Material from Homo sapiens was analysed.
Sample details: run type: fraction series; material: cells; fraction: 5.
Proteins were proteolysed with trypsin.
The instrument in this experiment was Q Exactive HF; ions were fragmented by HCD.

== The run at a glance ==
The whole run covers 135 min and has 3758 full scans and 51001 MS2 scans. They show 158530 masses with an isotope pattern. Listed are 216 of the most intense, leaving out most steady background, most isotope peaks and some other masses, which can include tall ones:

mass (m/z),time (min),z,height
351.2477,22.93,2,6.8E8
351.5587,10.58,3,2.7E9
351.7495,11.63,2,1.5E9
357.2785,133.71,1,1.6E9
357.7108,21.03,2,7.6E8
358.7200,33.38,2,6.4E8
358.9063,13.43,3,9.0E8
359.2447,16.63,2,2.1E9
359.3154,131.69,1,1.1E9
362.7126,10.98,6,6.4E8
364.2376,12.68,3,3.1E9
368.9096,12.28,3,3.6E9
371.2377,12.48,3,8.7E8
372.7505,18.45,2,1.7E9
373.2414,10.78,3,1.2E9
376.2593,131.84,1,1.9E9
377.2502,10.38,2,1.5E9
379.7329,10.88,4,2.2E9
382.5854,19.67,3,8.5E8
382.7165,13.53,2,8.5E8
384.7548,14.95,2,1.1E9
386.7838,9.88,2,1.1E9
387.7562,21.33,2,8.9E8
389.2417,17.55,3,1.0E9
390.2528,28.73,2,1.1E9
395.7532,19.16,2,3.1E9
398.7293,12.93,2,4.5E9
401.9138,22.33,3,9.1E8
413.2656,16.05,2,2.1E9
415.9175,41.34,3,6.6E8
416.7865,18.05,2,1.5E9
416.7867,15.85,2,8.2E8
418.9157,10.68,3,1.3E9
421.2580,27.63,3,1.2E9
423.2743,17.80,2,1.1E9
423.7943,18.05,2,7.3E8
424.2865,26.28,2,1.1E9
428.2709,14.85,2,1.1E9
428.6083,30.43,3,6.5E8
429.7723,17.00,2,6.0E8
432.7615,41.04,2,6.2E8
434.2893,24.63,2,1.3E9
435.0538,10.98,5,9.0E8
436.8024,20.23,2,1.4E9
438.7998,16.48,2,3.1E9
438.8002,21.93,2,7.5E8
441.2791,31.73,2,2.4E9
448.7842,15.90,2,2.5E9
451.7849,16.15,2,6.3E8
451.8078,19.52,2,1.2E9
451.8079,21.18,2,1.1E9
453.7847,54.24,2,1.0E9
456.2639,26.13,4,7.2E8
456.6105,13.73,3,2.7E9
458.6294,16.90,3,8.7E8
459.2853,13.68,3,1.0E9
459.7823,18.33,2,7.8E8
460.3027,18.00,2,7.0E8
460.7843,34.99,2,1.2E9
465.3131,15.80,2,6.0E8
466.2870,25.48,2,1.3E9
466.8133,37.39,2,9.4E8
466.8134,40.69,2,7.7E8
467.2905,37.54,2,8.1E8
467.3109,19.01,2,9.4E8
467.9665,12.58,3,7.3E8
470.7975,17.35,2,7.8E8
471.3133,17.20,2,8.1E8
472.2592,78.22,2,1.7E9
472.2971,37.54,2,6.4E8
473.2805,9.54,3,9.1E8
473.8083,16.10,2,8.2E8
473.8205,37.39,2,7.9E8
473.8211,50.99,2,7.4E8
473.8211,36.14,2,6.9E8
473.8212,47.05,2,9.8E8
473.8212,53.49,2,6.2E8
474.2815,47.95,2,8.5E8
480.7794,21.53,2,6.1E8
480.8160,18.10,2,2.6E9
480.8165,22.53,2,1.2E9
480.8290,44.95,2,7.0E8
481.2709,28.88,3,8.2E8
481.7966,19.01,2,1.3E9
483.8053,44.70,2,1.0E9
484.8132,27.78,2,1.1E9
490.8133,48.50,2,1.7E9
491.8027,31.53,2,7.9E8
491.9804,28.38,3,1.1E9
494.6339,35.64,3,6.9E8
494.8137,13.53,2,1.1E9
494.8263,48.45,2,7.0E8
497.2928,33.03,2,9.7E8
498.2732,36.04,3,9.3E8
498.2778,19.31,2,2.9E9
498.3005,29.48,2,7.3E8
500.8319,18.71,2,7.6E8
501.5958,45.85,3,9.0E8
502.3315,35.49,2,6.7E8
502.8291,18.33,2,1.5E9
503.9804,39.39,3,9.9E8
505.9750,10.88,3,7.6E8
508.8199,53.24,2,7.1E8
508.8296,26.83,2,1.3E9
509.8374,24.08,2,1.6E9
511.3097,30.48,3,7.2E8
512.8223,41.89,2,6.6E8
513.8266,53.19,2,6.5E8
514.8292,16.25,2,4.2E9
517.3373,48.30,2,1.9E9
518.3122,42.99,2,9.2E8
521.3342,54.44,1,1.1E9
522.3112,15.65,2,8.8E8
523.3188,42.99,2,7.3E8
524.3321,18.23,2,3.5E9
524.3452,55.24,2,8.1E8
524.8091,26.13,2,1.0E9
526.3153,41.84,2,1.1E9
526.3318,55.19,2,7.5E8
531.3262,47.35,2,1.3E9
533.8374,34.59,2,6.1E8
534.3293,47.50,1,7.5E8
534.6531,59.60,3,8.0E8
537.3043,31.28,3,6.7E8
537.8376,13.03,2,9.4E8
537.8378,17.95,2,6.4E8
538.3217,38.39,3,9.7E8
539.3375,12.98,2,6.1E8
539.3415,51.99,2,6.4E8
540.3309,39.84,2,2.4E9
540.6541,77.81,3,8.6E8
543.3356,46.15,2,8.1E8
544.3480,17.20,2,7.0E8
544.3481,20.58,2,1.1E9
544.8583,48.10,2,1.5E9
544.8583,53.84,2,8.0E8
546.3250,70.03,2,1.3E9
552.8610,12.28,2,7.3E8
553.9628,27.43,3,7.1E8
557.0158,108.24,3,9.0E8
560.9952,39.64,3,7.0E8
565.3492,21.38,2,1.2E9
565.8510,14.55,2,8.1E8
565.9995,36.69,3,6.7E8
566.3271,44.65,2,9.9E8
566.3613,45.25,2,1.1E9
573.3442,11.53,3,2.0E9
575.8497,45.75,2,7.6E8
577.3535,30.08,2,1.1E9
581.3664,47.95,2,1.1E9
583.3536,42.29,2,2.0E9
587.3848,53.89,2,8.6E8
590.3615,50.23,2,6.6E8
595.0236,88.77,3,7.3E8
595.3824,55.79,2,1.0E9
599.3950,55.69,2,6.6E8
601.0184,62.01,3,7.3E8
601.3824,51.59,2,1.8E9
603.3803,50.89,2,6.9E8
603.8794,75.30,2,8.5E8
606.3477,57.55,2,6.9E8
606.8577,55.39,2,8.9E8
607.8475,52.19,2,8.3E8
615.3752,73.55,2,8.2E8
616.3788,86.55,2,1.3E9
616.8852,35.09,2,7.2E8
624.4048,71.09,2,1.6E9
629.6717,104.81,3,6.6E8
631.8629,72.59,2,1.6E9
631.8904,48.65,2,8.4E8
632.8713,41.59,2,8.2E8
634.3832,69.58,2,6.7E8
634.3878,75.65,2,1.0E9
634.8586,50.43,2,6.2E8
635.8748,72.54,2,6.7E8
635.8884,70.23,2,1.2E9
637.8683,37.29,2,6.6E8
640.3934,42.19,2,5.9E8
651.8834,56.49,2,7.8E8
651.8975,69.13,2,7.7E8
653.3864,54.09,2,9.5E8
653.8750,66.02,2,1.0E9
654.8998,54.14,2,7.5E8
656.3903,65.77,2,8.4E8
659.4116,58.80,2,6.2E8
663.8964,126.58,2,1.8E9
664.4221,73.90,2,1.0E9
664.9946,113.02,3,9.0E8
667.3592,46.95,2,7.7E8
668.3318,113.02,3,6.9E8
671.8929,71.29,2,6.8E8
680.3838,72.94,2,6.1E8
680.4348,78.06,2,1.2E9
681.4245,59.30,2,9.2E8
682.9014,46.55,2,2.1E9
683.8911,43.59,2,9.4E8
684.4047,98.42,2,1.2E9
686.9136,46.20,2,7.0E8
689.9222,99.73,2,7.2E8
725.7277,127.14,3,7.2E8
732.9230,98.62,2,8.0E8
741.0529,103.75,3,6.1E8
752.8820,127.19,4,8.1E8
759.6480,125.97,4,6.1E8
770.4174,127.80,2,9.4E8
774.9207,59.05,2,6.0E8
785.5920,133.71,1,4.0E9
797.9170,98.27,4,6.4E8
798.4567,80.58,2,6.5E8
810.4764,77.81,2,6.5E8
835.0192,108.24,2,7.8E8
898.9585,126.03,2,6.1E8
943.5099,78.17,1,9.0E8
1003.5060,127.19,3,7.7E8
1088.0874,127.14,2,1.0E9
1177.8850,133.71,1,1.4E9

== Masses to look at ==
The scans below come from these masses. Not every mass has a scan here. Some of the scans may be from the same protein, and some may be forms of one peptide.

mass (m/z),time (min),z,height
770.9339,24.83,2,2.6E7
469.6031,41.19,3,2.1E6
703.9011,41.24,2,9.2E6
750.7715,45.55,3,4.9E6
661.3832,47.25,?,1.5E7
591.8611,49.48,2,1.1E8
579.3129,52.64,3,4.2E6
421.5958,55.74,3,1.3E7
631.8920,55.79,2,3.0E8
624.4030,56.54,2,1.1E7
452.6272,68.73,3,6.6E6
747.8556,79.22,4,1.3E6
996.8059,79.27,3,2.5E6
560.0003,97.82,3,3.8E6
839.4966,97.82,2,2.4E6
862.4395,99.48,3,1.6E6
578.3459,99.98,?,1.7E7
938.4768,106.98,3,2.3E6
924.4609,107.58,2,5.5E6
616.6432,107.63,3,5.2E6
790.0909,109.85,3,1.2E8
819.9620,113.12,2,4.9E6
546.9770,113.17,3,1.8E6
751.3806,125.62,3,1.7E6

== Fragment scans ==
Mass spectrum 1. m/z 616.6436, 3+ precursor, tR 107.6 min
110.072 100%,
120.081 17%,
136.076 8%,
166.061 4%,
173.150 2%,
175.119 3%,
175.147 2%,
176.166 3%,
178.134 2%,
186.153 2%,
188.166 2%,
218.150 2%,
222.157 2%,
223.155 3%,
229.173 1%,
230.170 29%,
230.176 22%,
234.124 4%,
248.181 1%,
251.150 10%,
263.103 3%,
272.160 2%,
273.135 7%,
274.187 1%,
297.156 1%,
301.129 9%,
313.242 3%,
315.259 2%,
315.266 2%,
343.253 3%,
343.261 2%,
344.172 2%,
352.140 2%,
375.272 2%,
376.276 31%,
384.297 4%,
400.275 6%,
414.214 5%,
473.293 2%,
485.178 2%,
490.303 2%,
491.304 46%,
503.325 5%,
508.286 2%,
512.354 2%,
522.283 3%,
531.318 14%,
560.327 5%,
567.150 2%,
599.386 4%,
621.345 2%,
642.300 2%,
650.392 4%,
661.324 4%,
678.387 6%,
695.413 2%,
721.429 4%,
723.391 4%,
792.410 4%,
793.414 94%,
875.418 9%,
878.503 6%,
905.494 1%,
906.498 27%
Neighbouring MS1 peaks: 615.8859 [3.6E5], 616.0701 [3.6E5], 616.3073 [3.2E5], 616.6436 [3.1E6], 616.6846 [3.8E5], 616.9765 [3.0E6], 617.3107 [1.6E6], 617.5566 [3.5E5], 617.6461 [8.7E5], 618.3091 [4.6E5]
Top hit: [+229.1629]-LGMFDLHYC[+47.9847]DK[+229.1629] [fairly confident, 90%]
Fragment ions:
ion	m/z
imm H	110.072
imm F	120.081
imm Y	136.076
LH-CO internal	223.155
cleaved tag	230.170
LH internal	251.150
FD internal	263.103
HY-CO internal	273.135
HY internal	301.129
a1	315.259
b1	343.253
y1	376.276
b2	400.275
LHY internal	414.214
y2-H2O	473.293
y2	491.304
a3	503.325
b7^2	522.283
b3	531.318
HYC[+47.9847]D internal	567.150
y3	642.300
a4	650.392
b4	678.387
b5	793.414
a6	878.503
b6	906.498

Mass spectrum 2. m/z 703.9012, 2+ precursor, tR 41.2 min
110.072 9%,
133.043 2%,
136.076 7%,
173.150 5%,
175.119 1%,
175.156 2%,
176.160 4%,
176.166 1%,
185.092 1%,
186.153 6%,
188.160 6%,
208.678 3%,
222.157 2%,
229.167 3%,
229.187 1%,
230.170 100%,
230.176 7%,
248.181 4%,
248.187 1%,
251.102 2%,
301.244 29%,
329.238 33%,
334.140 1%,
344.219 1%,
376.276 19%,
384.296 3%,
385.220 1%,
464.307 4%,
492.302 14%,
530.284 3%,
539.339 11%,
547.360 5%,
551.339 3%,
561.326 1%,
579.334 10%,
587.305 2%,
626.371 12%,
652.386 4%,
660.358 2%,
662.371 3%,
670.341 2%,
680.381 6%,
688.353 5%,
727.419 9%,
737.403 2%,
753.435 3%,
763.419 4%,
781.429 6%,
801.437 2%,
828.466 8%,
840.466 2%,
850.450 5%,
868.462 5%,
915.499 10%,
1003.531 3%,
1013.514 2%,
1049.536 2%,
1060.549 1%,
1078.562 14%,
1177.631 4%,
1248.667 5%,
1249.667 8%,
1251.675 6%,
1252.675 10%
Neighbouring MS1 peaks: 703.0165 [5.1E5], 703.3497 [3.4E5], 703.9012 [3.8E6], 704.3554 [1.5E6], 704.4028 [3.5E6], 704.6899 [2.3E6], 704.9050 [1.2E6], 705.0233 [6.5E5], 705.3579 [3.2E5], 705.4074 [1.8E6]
Top hit: [+229.1629]-VYSTTSYK[+229.1629] [confident, 99%]
Fragment ions:
ion	m/z
imm Y	136.076
cleaved tag	230.170
YS internal	251.102
a1	301.244
b1	329.238
y1	376.276
a2	464.307
b2	492.302
y2	539.339
a3	551.339
b3-H2O	561.326
b3	579.334
y3	626.371
a4	652.386
b4-H2O	662.371
b4	680.381
y4	727.419
a5	753.435
b5-H2O	763.419
b5	781.429
y5	828.466
a6	840.466
b6-H2O	850.450
b6	868.462
y6	915.499
b7-H2O	1013.514
y7-H2O	1060.549
y7	1078.562

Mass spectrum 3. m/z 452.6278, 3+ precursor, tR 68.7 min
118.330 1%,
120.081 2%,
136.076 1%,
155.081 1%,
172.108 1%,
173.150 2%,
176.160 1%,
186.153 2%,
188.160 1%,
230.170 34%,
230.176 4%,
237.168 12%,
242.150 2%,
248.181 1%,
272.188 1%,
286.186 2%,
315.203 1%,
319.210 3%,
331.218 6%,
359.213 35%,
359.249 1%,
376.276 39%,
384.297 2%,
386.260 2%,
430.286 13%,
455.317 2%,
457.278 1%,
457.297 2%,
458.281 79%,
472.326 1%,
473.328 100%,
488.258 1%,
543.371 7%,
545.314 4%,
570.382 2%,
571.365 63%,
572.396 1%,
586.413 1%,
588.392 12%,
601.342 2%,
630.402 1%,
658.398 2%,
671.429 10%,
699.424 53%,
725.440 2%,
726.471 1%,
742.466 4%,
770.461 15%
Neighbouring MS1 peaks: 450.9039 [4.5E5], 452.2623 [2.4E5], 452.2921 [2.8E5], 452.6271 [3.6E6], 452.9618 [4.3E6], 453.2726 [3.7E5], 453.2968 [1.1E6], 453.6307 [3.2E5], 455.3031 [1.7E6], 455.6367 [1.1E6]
Top hit: [+229.1629]-EVIQALPK[+229.1629] [confident, 99%]
Fragment ions:
ion	m/z
cleaved tag	230.170
y2^2	237.168
IQ internal	242.150
a1	331.218
b1	359.213
y1-NH3	359.249
y1	376.276
a2	430.286
y2-H2O	455.317
b2	458.281
y2	473.328
a3	543.371
b3	571.365
y3	586.413
a4	671.429
b4	699.424
a5	742.466
b5	770.461

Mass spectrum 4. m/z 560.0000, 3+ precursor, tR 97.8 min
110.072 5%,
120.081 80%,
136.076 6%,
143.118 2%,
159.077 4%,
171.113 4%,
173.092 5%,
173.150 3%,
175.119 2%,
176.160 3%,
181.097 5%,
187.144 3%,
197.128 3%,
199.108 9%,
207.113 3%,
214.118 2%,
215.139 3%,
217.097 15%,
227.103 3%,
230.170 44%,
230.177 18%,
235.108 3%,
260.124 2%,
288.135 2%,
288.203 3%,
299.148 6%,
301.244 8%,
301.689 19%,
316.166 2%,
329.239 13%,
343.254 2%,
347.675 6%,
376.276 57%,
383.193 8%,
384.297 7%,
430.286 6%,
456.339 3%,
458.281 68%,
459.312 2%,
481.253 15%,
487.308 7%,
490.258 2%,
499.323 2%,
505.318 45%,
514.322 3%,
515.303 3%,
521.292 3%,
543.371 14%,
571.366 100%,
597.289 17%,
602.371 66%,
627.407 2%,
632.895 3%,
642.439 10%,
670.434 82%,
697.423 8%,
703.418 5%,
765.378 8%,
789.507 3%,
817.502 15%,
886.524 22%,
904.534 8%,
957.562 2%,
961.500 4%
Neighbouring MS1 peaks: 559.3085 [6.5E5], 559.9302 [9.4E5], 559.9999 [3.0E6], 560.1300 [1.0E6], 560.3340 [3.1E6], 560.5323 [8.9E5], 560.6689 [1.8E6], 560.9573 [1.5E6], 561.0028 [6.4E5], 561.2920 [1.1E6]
Top hit: [+229.1629]-VELVFSATPEK[+229.1629] [confident, 99%]
Fragment ions:
ion	m/z
imm F	120.081
SA internal	159.077
TP-CO internal	171.113
AT internal	173.092
TP-H2O internal	181.097
TP internal	199.108
FS-CO internal	207.113
FS-H2O internal	217.097
PE internal	227.103
cleaved tag	230.170
FS internal	235.108
SAT internal	260.124
a1	301.244
y3^2	301.689
b1	329.239
y1	376.276
a2	430.286
b2	458.281
y2-H2O	487.308
y2	505.318
a3	543.371
b3	571.366
y3	602.371
a4	642.439
b4	670.434
y4	703.418
a5	789.507
b5	817.502
b6-H2O	886.524
b6	904.534
b7-H2O	957.562

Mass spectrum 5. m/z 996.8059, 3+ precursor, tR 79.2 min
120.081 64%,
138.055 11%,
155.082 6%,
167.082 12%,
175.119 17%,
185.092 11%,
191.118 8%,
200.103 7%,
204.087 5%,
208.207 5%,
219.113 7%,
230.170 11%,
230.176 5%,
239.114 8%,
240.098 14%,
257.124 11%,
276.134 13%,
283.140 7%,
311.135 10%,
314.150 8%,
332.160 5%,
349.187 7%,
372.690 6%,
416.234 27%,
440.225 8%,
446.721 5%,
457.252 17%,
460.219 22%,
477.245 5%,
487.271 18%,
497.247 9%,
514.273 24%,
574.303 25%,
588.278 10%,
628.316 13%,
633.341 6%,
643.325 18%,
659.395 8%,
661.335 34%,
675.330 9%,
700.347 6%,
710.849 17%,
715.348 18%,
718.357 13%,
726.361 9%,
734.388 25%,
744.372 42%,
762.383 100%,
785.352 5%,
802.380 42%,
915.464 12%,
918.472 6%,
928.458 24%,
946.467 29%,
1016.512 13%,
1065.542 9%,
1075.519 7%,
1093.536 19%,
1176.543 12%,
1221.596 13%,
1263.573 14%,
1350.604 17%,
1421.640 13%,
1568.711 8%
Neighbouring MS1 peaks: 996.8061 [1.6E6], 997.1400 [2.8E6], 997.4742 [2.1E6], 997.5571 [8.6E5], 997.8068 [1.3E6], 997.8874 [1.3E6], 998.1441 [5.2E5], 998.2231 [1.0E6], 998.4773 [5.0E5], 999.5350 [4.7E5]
Top hit: [+229.1629]-ADASSTPSFQQAFASSC[+57.0215]TISSNGPGQR [confident, 99%]
Fragment ions:
ion	m/z
imm F	120.081
GP internal	155.082
PS-H2O internal	167.082
y1	175.119
PS internal	185.092
AF-CO internal	191.118
QA internal	200.103
AF internal	219.113
cleaved tag	230.170
QQ internal	257.124
FQ internal	276.134
PGQ internal	283.140
PSF-H2O internal	314.150
PSF internal	332.160
b2	416.234
y4-NH3	440.225
y4	457.252
PSFQ internal	460.219
b3	487.271
y5-NH3	497.247
y5	514.273
b4	574.303
PSFQQ internal	588.278
y6	628.316
a5	633.341
b5-H2O	643.325
b5	661.335
y7	715.348
a6	734.388
b6-H2O	744.372
b6	762.383
y8-NH3	785.352
y8	802.380
y9	915.464
a8	918.472
b8-H2O	928.458
b8	946.467
y10	1016.512
a9	1065.542
b9-H2O	1075.519
b9	1093.536
y11	1176.543
b10	1221.596
y12	1263.573
y13	1350.604
y14	1421.640
y15	1568.711

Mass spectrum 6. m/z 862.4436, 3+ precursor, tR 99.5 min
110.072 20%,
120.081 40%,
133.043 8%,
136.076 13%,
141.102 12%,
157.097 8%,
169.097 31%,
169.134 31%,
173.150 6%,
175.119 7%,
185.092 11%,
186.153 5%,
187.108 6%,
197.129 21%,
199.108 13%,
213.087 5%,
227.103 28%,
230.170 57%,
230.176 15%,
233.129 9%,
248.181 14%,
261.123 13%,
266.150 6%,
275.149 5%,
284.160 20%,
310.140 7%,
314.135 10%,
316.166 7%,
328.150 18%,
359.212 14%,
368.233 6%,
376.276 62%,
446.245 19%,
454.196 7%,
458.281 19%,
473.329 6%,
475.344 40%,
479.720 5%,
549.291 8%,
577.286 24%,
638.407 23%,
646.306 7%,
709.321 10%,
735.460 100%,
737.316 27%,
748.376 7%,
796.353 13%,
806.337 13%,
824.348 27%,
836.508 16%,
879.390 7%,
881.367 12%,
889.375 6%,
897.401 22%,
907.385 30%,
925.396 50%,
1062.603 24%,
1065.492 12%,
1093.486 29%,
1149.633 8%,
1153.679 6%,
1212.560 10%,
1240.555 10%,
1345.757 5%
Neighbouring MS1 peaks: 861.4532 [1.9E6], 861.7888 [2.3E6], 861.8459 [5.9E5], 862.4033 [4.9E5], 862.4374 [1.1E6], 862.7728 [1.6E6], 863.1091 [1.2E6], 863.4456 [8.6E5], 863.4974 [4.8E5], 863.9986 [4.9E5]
Top hit: [+229.1629]-ESMC[+57.0215]STPAFPVSPETPYVK[+229.1629] [confident, 99%]
Fragment ions:
ion	m/z
imm F	120.081
imm C(cam)	133.043
imm Y	136.076
PA-CO internal	141.102
SP-CO internal	157.097
PA internal	169.097
PV-CO internal	169.134
SP internal	185.092
VS internal	187.108
PV internal	197.129
TP internal	199.108
PE internal	227.103
cleaved tag	230.170
PY-CO internal	233.129
PY internal	261.123
PVS-H2O internal	266.150
PVS internal	284.160
PET-H2O internal	310.140
SPE internal	314.135
PAF internal	316.166
PET internal	328.150
b1	359.212
y4^2	368.233
y1	376.276
b2	446.245
y2	475.344
a3	549.291
b3	577.286
y3	638.407
a4	709.321
y4	735.460
b4	737.316
a5	796.353
b5-H2O	806.337
b5	824.348
y5	836.508
a6	897.401
b6-H2O	907.385
b6	925.396
y7	1062.603
a8	1065.492
b8	1093.486
y8	1149.633
a9	1212.560
b9	1240.555
y10	1345.757

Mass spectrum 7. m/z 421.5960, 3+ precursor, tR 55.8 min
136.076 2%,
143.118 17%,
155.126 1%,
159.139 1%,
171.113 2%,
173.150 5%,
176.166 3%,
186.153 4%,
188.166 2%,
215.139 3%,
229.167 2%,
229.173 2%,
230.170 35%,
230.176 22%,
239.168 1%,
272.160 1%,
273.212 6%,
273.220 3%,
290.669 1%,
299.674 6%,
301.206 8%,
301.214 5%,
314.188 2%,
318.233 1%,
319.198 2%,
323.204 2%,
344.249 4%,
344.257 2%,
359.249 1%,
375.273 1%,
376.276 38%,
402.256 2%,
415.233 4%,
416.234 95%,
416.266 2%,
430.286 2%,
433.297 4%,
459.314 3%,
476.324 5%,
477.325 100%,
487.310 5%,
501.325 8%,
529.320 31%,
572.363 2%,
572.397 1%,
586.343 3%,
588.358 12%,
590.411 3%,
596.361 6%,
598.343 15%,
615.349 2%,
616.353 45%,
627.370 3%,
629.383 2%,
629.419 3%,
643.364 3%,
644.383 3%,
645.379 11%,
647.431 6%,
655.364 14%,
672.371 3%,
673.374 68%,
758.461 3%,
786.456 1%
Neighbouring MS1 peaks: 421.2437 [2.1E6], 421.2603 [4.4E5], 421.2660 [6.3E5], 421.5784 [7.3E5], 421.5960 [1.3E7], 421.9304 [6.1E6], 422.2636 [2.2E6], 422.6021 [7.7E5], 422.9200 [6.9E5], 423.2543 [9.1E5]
Top hit: [+229.1629]-ADLSGITK[+229.1629] [confident, 99%]
Fragment ions:
ion	m/z
GI-CO internal	143.118
GI internal	171.113
IT internal	215.139
cleaved tag	230.170
y2^2	239.168
GIT internal	272.160
a1	273.212
b1	301.206
y1-NH3	359.249
y1	376.276
b2	416.234
y2-H2O	459.314
y2	477.325
a3	501.325
b3	529.320
y3-H2O	572.397
a4	588.358
y3	590.411
b4-H2O	598.343
b4	616.353
y4-H2O	629.419
a5	645.379
y4	647.431
b5-H2O	655.364
b5	673.374
a6	758.461
b6	786.456

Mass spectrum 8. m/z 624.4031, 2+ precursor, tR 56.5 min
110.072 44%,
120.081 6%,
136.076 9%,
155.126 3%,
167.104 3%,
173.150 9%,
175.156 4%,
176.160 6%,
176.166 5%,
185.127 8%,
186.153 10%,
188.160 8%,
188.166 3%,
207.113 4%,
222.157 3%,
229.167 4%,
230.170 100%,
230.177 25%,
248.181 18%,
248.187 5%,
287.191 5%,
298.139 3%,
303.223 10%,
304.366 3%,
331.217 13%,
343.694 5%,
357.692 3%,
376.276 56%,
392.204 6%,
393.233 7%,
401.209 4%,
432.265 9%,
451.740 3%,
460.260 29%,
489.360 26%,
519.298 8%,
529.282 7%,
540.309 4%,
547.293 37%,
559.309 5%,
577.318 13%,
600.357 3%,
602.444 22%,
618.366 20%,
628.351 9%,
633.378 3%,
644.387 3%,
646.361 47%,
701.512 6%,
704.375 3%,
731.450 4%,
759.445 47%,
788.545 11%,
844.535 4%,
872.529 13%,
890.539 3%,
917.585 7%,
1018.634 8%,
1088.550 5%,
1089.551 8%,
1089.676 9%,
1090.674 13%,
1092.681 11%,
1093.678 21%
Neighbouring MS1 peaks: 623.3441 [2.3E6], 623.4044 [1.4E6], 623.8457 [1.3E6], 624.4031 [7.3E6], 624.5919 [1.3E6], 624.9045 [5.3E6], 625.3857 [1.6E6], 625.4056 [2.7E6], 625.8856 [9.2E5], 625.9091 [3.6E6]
Top hit: [+229.1629]-TESVLIK[+229.1629] [confident, 99%]
Fragment ions:
ion	m/z
cleaved tag	230.170
a1	303.223
b1	331.217
y1	376.276
a2	432.265
b2	460.260
y2	489.360
a3	519.298
b3-H2O	529.282
b3	547.293
y3	602.444
a4	618.366
b4-H2O	628.351
b4	646.361
y4	701.512
a5	731.450
b5	759.445
y5	788.545
a6	844.535
b6	872.529
y6	917.585

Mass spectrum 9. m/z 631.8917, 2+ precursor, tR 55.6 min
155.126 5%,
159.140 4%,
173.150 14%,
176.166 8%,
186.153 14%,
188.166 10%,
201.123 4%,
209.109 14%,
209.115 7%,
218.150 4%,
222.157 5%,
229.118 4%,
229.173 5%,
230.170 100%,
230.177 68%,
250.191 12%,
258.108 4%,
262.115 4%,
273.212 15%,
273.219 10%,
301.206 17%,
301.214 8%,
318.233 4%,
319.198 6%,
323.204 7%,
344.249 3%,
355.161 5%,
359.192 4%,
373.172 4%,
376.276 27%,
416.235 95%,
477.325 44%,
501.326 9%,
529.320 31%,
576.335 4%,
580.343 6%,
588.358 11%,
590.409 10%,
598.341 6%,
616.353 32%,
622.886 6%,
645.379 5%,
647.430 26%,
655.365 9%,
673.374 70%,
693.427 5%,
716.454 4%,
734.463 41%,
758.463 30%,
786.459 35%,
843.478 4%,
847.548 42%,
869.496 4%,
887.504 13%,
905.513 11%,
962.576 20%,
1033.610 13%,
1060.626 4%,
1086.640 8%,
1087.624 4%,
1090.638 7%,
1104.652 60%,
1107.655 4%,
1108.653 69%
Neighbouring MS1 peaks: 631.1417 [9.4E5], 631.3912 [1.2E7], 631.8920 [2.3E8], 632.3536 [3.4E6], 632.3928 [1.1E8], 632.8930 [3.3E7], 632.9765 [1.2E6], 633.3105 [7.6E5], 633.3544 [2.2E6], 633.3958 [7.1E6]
The same neutral mass as scan 7, in a different charge state and at about the same time. Shared peaks include that scan's b3, b4, b5, b6, y1, y2, y3 and y4.
Top hit: [+229.1629]-ADLSGITK[+229.1629] [confident, 99%]
Fragment ions:
ion	m/z
LS internal	201.123
DL internal	229.118
cleaved tag	230.170
a1	273.212
b1	301.206
SGIT internal	359.192
DLSG internal	373.172
y1	376.276
b2	416.235
y2	477.325
a3	501.326
b3	529.320
a4	588.358
y3	590.409
b4-H2O	598.341
b4	616.353
precursor-H2O^2	622.886
a5	645.379
y4	647.430
b5-H2O	655.365
b5	673.374
y5-H2O	716.454
y5	734.463
a6	758.463
b6	786.459
y6	847.548
b7-H2O	869.496
b7	887.504
y7	962.576

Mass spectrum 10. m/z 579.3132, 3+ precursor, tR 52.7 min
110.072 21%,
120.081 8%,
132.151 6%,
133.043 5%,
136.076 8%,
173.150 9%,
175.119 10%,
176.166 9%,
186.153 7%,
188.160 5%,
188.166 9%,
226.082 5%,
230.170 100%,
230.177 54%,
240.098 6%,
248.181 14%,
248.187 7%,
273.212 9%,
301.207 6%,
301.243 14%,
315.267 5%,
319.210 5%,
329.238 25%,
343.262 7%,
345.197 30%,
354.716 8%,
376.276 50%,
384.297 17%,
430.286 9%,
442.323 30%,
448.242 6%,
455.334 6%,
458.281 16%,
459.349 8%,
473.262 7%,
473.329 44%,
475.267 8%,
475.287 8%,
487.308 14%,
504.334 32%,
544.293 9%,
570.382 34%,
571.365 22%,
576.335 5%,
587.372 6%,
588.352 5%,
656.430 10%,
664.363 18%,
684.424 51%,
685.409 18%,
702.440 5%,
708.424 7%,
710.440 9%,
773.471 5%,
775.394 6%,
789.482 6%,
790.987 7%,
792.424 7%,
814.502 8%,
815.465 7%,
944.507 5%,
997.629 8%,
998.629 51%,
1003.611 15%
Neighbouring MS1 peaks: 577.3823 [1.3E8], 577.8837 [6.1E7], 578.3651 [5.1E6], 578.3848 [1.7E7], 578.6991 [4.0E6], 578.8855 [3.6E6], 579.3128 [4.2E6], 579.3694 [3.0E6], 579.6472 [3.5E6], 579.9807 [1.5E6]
Top hit: [+229.1629]-VLQNMEQC[+57.0215]QK[+229.1629] [confident, 99%]
Fragment ions:
ion	m/z
imm C(cam)	133.043
cleaved tag	230.170
a1	301.243
b1	329.238
y1	376.276
b2	442.323
y2-NH3	487.308
y2	504.334
b3	570.382
a4	656.430
y3	664.363
b4	684.424
y4-NH3	775.394
y4	792.424
b5	815.465
b6	944.507

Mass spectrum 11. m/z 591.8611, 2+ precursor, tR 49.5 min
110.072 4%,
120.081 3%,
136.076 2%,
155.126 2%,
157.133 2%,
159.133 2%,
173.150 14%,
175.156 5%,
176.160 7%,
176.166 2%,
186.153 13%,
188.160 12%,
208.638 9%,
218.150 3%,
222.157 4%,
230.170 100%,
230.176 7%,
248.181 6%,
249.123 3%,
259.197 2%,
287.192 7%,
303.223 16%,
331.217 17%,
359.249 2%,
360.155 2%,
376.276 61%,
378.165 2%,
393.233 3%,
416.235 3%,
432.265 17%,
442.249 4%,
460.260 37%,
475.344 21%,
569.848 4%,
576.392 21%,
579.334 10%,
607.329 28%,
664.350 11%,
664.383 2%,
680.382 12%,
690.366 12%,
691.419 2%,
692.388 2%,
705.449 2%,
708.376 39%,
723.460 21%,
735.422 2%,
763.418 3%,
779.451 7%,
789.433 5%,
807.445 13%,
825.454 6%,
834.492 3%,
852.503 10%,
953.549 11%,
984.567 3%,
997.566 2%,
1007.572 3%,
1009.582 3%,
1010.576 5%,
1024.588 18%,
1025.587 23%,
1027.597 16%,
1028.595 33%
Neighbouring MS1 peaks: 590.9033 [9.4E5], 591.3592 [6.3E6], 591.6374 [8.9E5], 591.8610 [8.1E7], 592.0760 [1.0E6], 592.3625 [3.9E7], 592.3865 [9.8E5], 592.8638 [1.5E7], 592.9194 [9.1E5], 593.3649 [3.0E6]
Top hit: no reliable match

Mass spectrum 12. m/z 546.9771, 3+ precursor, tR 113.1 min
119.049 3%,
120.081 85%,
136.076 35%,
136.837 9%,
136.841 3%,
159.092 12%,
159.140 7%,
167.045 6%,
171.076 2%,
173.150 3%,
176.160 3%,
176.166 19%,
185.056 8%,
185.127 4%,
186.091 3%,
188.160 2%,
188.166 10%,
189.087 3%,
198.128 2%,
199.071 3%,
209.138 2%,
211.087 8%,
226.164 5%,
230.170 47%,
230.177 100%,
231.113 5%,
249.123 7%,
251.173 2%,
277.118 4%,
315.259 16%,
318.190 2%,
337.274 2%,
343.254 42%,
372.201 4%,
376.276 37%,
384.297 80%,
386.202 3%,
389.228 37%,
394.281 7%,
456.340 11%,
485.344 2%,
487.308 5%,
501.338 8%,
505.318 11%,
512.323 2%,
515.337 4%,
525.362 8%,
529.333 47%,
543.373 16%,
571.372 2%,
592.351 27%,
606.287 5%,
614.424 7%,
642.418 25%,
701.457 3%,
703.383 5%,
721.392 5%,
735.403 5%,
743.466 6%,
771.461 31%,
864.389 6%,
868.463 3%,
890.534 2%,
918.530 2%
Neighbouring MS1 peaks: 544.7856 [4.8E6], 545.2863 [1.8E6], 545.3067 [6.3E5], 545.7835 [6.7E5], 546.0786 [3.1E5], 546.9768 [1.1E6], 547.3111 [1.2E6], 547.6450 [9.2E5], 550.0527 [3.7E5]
Top hit: [+229.1629]-LWIEFESEK[+229.1629] [confident, 99%]
Fragment ions:
ion	m/z
imm F	120.081
imm W	159.092
cleaved tag	230.170
EF-CO internal	249.123
EF internal	277.118
a1	315.259
b1	343.254
y1	376.276
y2-H2O	487.308
a2	501.338
y2	505.318
b2	529.333
y3	592.351
a3	614.424
b3	642.418
y4-H2O	703.383
y4	721.392
a4	743.466
b4	771.461
y5	868.463
a5	890.534
b5	918.530

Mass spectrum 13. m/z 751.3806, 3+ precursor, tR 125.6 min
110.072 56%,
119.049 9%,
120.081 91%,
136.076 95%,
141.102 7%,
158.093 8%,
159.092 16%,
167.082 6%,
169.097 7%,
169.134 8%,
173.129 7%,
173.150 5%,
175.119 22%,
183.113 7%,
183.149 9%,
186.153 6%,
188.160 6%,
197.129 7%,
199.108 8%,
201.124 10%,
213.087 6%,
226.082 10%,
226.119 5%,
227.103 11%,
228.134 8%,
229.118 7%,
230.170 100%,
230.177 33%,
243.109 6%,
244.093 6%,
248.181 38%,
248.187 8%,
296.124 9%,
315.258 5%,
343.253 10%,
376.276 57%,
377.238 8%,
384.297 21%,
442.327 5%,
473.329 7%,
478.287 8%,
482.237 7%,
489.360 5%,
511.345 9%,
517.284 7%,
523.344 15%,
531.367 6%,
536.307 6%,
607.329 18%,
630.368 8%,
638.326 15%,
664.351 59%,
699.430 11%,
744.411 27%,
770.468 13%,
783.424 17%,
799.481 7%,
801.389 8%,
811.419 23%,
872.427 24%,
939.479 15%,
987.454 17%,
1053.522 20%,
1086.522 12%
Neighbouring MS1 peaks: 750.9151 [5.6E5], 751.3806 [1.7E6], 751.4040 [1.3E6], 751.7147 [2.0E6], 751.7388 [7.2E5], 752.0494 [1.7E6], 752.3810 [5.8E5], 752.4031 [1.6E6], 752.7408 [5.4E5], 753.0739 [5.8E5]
Top hit: [+229.1629]-FTEGFQNIVDAYGVGSYR [confident, 99%]
Fragment ions:
ion	m/z
imm F	120.081
imm Y	136.076
y1-NH3	158.093
y1	175.119
NI internal	228.134
cleaved tag	230.170
QN internal	243.109
b1	377.238
b2	478.287
y4	482.237
b3	607.329
y6	638.326
b4	664.351
a5	783.424
y7	801.389
b5	811.419
y8	872.427
b6	939.479
y9	987.454
b7	1053.522
y10	1086.522

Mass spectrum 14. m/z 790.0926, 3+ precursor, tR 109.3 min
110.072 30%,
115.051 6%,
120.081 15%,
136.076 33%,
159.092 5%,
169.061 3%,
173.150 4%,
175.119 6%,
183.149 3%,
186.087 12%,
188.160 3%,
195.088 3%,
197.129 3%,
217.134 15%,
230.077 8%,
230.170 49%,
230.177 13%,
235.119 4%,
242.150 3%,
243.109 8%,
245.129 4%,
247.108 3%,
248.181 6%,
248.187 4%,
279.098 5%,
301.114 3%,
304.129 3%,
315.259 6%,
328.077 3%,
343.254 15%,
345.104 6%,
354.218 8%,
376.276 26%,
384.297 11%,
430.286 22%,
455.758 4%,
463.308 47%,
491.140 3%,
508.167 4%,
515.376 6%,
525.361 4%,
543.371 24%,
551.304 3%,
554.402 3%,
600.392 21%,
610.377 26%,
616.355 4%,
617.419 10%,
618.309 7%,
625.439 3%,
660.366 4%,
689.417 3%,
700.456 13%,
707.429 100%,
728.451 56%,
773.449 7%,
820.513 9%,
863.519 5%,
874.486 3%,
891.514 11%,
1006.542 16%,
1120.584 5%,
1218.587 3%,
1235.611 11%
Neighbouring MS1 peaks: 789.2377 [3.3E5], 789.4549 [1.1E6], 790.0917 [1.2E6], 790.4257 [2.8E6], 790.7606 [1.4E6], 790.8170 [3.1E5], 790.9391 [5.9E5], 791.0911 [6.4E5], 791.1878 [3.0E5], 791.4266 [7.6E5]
Top hit: [+229.1629]-LSLGQYDNDAGGQLPFSK[+229.1629] [confident, 99%]
Fragment ions:
ion	m/z
GG internal	115.051
imm F	120.081
imm Y	136.076
GQ internal	186.087
PF-CO internal	217.134
DN internal	230.077
cleaved tag	230.170
QL internal	242.150
GGQ internal	243.109
PF internal	245.129
YD internal	279.098
NDA internal	301.114
a1	315.259
b1	343.254
DND internal	345.104
y4^2	354.218
y1	376.276
b2	430.286
y2	463.308
YDND internal	508.167
a3	515.376
b3-H2O	525.361
b3	543.371
b4	600.392
y3	610.377
y4-H2O	689.417
a5	700.456
y4	707.429
b5	728.451
y5	820.513
a6	863.519
b6-NH3	874.486
b6	891.514
b7	1006.542
b8	1120.584
b9-NH3	1218.587
b9	1235.611

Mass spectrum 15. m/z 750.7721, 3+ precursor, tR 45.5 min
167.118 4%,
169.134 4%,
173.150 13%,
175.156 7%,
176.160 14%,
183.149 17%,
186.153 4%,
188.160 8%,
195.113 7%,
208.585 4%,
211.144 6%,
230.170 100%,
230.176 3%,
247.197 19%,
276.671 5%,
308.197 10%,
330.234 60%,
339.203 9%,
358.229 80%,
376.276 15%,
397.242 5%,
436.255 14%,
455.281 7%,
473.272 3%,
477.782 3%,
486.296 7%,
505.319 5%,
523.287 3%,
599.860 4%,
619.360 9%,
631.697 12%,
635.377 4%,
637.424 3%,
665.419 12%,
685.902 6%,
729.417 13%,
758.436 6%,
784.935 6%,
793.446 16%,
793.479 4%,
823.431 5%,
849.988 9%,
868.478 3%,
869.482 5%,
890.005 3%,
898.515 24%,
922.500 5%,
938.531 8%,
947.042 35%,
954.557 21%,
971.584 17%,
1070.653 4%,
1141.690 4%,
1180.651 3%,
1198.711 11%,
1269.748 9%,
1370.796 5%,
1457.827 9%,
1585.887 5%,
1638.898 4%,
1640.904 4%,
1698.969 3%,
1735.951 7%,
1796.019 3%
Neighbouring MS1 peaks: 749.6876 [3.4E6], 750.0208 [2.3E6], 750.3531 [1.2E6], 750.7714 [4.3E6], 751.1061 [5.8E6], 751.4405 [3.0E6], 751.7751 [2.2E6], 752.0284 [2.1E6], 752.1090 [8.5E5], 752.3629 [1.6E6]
Top hit: [+229.1629]-QPPIQSTAGAVPVRNEK[+229.1629] [confident, 99%]
Fragment ions:
ion	m/z
PP-CO internal	167.118
PI-CO internal	183.149
PP internal	195.113
PI internal	211.144
cleaved tag	230.170
PPI internal	308.197
a1	330.234
PIQ internal	339.203
b1	358.229
y1	376.276
PPIQ internal	436.255
b2	455.281
y6-NH3^2	477.782
y6^2	486.296
y2	505.319
PPIQS internal	523.287
y9^2	599.860
y3	619.360
y16^3	631.697
y10^2	635.377
a4	637.424
b4	665.419
y11^2	685.902
y12^2	729.417
y4-NH3	758.436
y13-NH3^2	784.935
y13^2	793.446
b5	793.479
y14^2	849.988
y15-NH3^2	890.005
y15^2	898.515
y16-NH3^2	938.531
y16^2	947.042
y6-NH3	954.557
y6	971.584
y7	1070.653
y8	1141.690
b10	1180.651
y9	1198.711
y10	1269.748
y11	1370.796
y12	1457.827
y13	1585.887
y14	1698.969
y15	1796.019

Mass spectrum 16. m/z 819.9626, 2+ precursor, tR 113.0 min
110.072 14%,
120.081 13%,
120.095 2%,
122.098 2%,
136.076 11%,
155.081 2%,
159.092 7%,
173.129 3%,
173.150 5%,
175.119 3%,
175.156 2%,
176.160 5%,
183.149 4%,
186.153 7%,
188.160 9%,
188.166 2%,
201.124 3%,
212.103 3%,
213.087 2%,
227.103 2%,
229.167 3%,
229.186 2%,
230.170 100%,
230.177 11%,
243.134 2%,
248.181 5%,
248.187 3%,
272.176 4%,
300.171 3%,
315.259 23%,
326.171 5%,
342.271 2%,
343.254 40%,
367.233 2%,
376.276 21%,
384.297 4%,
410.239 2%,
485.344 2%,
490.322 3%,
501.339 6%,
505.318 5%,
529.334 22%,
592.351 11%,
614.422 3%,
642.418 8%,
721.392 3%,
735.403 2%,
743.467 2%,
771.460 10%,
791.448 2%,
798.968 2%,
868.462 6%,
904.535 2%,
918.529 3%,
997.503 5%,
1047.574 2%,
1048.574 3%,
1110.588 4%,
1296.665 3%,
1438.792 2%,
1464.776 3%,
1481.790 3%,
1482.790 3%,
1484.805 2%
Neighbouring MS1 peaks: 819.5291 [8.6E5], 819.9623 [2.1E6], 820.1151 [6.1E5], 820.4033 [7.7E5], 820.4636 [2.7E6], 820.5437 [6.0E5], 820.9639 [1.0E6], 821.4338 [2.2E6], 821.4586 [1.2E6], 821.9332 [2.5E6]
Same neutral mass as scan 12, at another charge and at about the same time. Shared peaks include that scan's b3, b4, b5, y1, y2, y3, y4 and y5.
Top hit: [+229.1629]-LWIEFESEK[+229.1629] [confident, 99%]
Fragment ions:
ion	m/z
imm F	120.081
imm W	159.092
cleaved tag	230.170
IE internal	243.134
WI-CO internal	272.176
WI internal	300.171
a1	315.259
b1	343.254
y1	376.276
a2	501.339
y2	505.318
b2	529.334
y3	592.351
a3	614.422
b3	642.418
y4	721.392
a4	743.467
b4	771.460
y5	868.462
b5	918.529
y6	997.503
b6	1047.574
b6+i	1048.574
y7	1110.588
y8	1296.665

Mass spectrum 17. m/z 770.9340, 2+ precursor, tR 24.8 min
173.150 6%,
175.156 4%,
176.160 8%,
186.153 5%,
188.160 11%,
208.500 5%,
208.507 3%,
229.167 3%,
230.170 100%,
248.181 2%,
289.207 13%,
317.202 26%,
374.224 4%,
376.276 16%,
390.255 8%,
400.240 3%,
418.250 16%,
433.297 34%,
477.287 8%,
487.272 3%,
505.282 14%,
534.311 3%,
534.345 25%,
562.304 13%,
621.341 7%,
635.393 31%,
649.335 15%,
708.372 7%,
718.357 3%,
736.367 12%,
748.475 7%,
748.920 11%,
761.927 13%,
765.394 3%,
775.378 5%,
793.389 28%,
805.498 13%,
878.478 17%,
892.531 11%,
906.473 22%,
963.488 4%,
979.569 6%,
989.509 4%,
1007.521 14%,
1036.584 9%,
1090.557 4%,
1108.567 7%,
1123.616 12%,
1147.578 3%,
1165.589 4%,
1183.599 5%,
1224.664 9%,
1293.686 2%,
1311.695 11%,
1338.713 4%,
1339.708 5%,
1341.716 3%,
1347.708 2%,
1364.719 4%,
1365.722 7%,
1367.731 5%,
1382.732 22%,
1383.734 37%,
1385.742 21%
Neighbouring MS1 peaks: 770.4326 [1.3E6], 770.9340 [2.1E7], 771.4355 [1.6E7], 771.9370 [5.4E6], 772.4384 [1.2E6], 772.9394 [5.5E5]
Top hit: not identified

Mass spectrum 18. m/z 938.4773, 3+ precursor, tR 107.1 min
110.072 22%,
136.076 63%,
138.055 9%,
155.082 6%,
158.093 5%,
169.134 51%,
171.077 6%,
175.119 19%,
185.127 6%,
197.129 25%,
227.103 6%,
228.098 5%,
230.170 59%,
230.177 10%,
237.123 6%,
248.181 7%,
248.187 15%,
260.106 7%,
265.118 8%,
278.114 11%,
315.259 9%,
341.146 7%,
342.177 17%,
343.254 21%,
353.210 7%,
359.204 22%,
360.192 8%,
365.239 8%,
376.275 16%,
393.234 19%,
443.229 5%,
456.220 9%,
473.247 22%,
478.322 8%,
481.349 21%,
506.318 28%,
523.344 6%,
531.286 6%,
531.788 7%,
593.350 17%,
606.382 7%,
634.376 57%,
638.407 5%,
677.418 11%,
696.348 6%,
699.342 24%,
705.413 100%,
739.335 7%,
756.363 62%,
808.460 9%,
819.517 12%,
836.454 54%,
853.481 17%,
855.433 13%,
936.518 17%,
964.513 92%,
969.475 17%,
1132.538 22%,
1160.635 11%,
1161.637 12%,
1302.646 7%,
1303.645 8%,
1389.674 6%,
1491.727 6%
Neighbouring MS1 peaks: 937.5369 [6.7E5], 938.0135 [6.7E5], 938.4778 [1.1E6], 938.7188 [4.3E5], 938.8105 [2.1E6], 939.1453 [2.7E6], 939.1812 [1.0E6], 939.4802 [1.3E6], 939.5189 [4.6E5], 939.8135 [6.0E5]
Top hit: [+229.1629]-LYQAMQPVYTSGIYNVGPENPSR [confident, 99%]
Fragment ions:
ion	m/z
imm Y	136.076
GP internal	155.082
y1-NH3	158.093
PV-CO internal	169.134
y1	175.119
PV internal	197.129
PE internal	227.103
cleaved tag	230.170
YT-CO internal	237.123
MQ internal	260.106
YT internal	265.118
YN internal	278.114
a1	315.259
PEN internal	341.146
y3-NH3	342.177
b1	343.254
y3	359.204
PVY internal	360.192
y4-NH3	456.220
y4	473.247
a2	478.322
b2	506.318
a3	606.382
b3	634.376
a4	677.418
y6	699.342
b4	705.413
y7-NH3	739.335
y7	756.363
a5	808.460
b5	836.454
y8	855.433
a6	936.518
b6	964.513
y9	969.475
y10	1132.538
b8	1160.635
b8+i	1161.637
y12	1302.646
y12+i	1303.645
y13	1389.674

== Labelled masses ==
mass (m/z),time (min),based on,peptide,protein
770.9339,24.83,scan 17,unlabelled,-
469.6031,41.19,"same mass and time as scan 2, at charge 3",[+229.1629]-VYSTTSYK[+229.1629],UTP15
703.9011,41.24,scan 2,[+229.1629]-VYSTTSYK[+229.1629],UTP15
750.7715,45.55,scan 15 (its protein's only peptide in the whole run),[+229.1629]-QPPIQSTAGAVPVRNEK[+229.1629],MFAP1 (rests on one peptide)
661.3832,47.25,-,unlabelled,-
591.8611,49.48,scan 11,unlabelled,-
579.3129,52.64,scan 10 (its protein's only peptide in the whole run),[+229.1629]-VLQNMEQC[+57.0215]QK[+229.1629],SAAL1 (rests on one peptide)
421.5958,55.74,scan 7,[+229.1629]-ADLSGITK[+229.1629],"SERPINA1 of Bos taurus, a contaminant"
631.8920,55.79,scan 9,[+229.1629]-ADLSGITK[+229.1629],"SERPINA1 of Bos taurus, a contaminant"
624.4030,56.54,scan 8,[+229.1629]-TESVLIK[+229.1629],SYMPK
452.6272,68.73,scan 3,[+229.1629]-EVIQALPK[+229.1629],SYMPK
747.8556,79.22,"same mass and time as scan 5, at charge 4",[+229.1629]-ADASSTPSFQQAFASSC[+57.0215]TISSNGPGQR,TNS3
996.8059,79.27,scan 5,[+229.1629]-ADASSTPSFQQAFASSC[+57.0215]TISSNGPGQR,TNS3
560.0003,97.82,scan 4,[+229.1629]-VELVFSATPEK[+229.1629],TNS3
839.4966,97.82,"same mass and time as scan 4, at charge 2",[+229.1629]-VELVFSATPEK[+229.1629],TNS3
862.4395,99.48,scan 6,[+229.1629]-ESMC[+57.0215]STPAFPVSPETPYVK[+229.1629],TNS3
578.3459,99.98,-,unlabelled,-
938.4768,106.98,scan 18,[+229.1629]-LYQAMQPVYTSGIYNVGPENPSR,TNS3
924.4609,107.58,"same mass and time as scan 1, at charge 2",[+229.1629]-LGMFDLHYC[+47.9847]DK[+229.1629],"SERPINA1 of Bos taurus, a contaminant"
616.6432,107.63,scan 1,[+229.1629]-LGMFDLHYC[+47.9847]DK[+229.1629],"SERPINA1 of Bos taurus, a contaminant"
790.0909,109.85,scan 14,[+229.1629]-LSLGQYDNDAGGQLPFSK[+229.1629],TNS3
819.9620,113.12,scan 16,[+229.1629]-LWIEFESEK[+229.1629],NEDD4L
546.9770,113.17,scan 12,[+229.1629]-LWIEFESEK[+229.1629],NEDD4L
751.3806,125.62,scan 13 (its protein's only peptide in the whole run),[+229.1629]-FTEGFQNIVDAYGVGSYR,ATP6V0A2 (rests on one peptide)

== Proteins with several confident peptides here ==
- Scans 1, 7 and 9: 2 peptides of Alpha-1-antiproteinase (SERPINA1, P34955, Bos taurus), a common contaminant. These scans cover residues 246-256 and 338-345 of its 416 residues.
- Scans 3 and 8: 2 peptides of Symplekin (SYMPK, Q92797). These scans cover residues 484-490 and 902-909 of its 1274 residues.
- Scans 4, 5, 6, 14 and 18: 5 peptides of Tensin-3 (TNS3, Q68CZ2). These scans cover residues 203-225, 294-304, 775-792, 839-857 and 912-938 of its 1445 residues.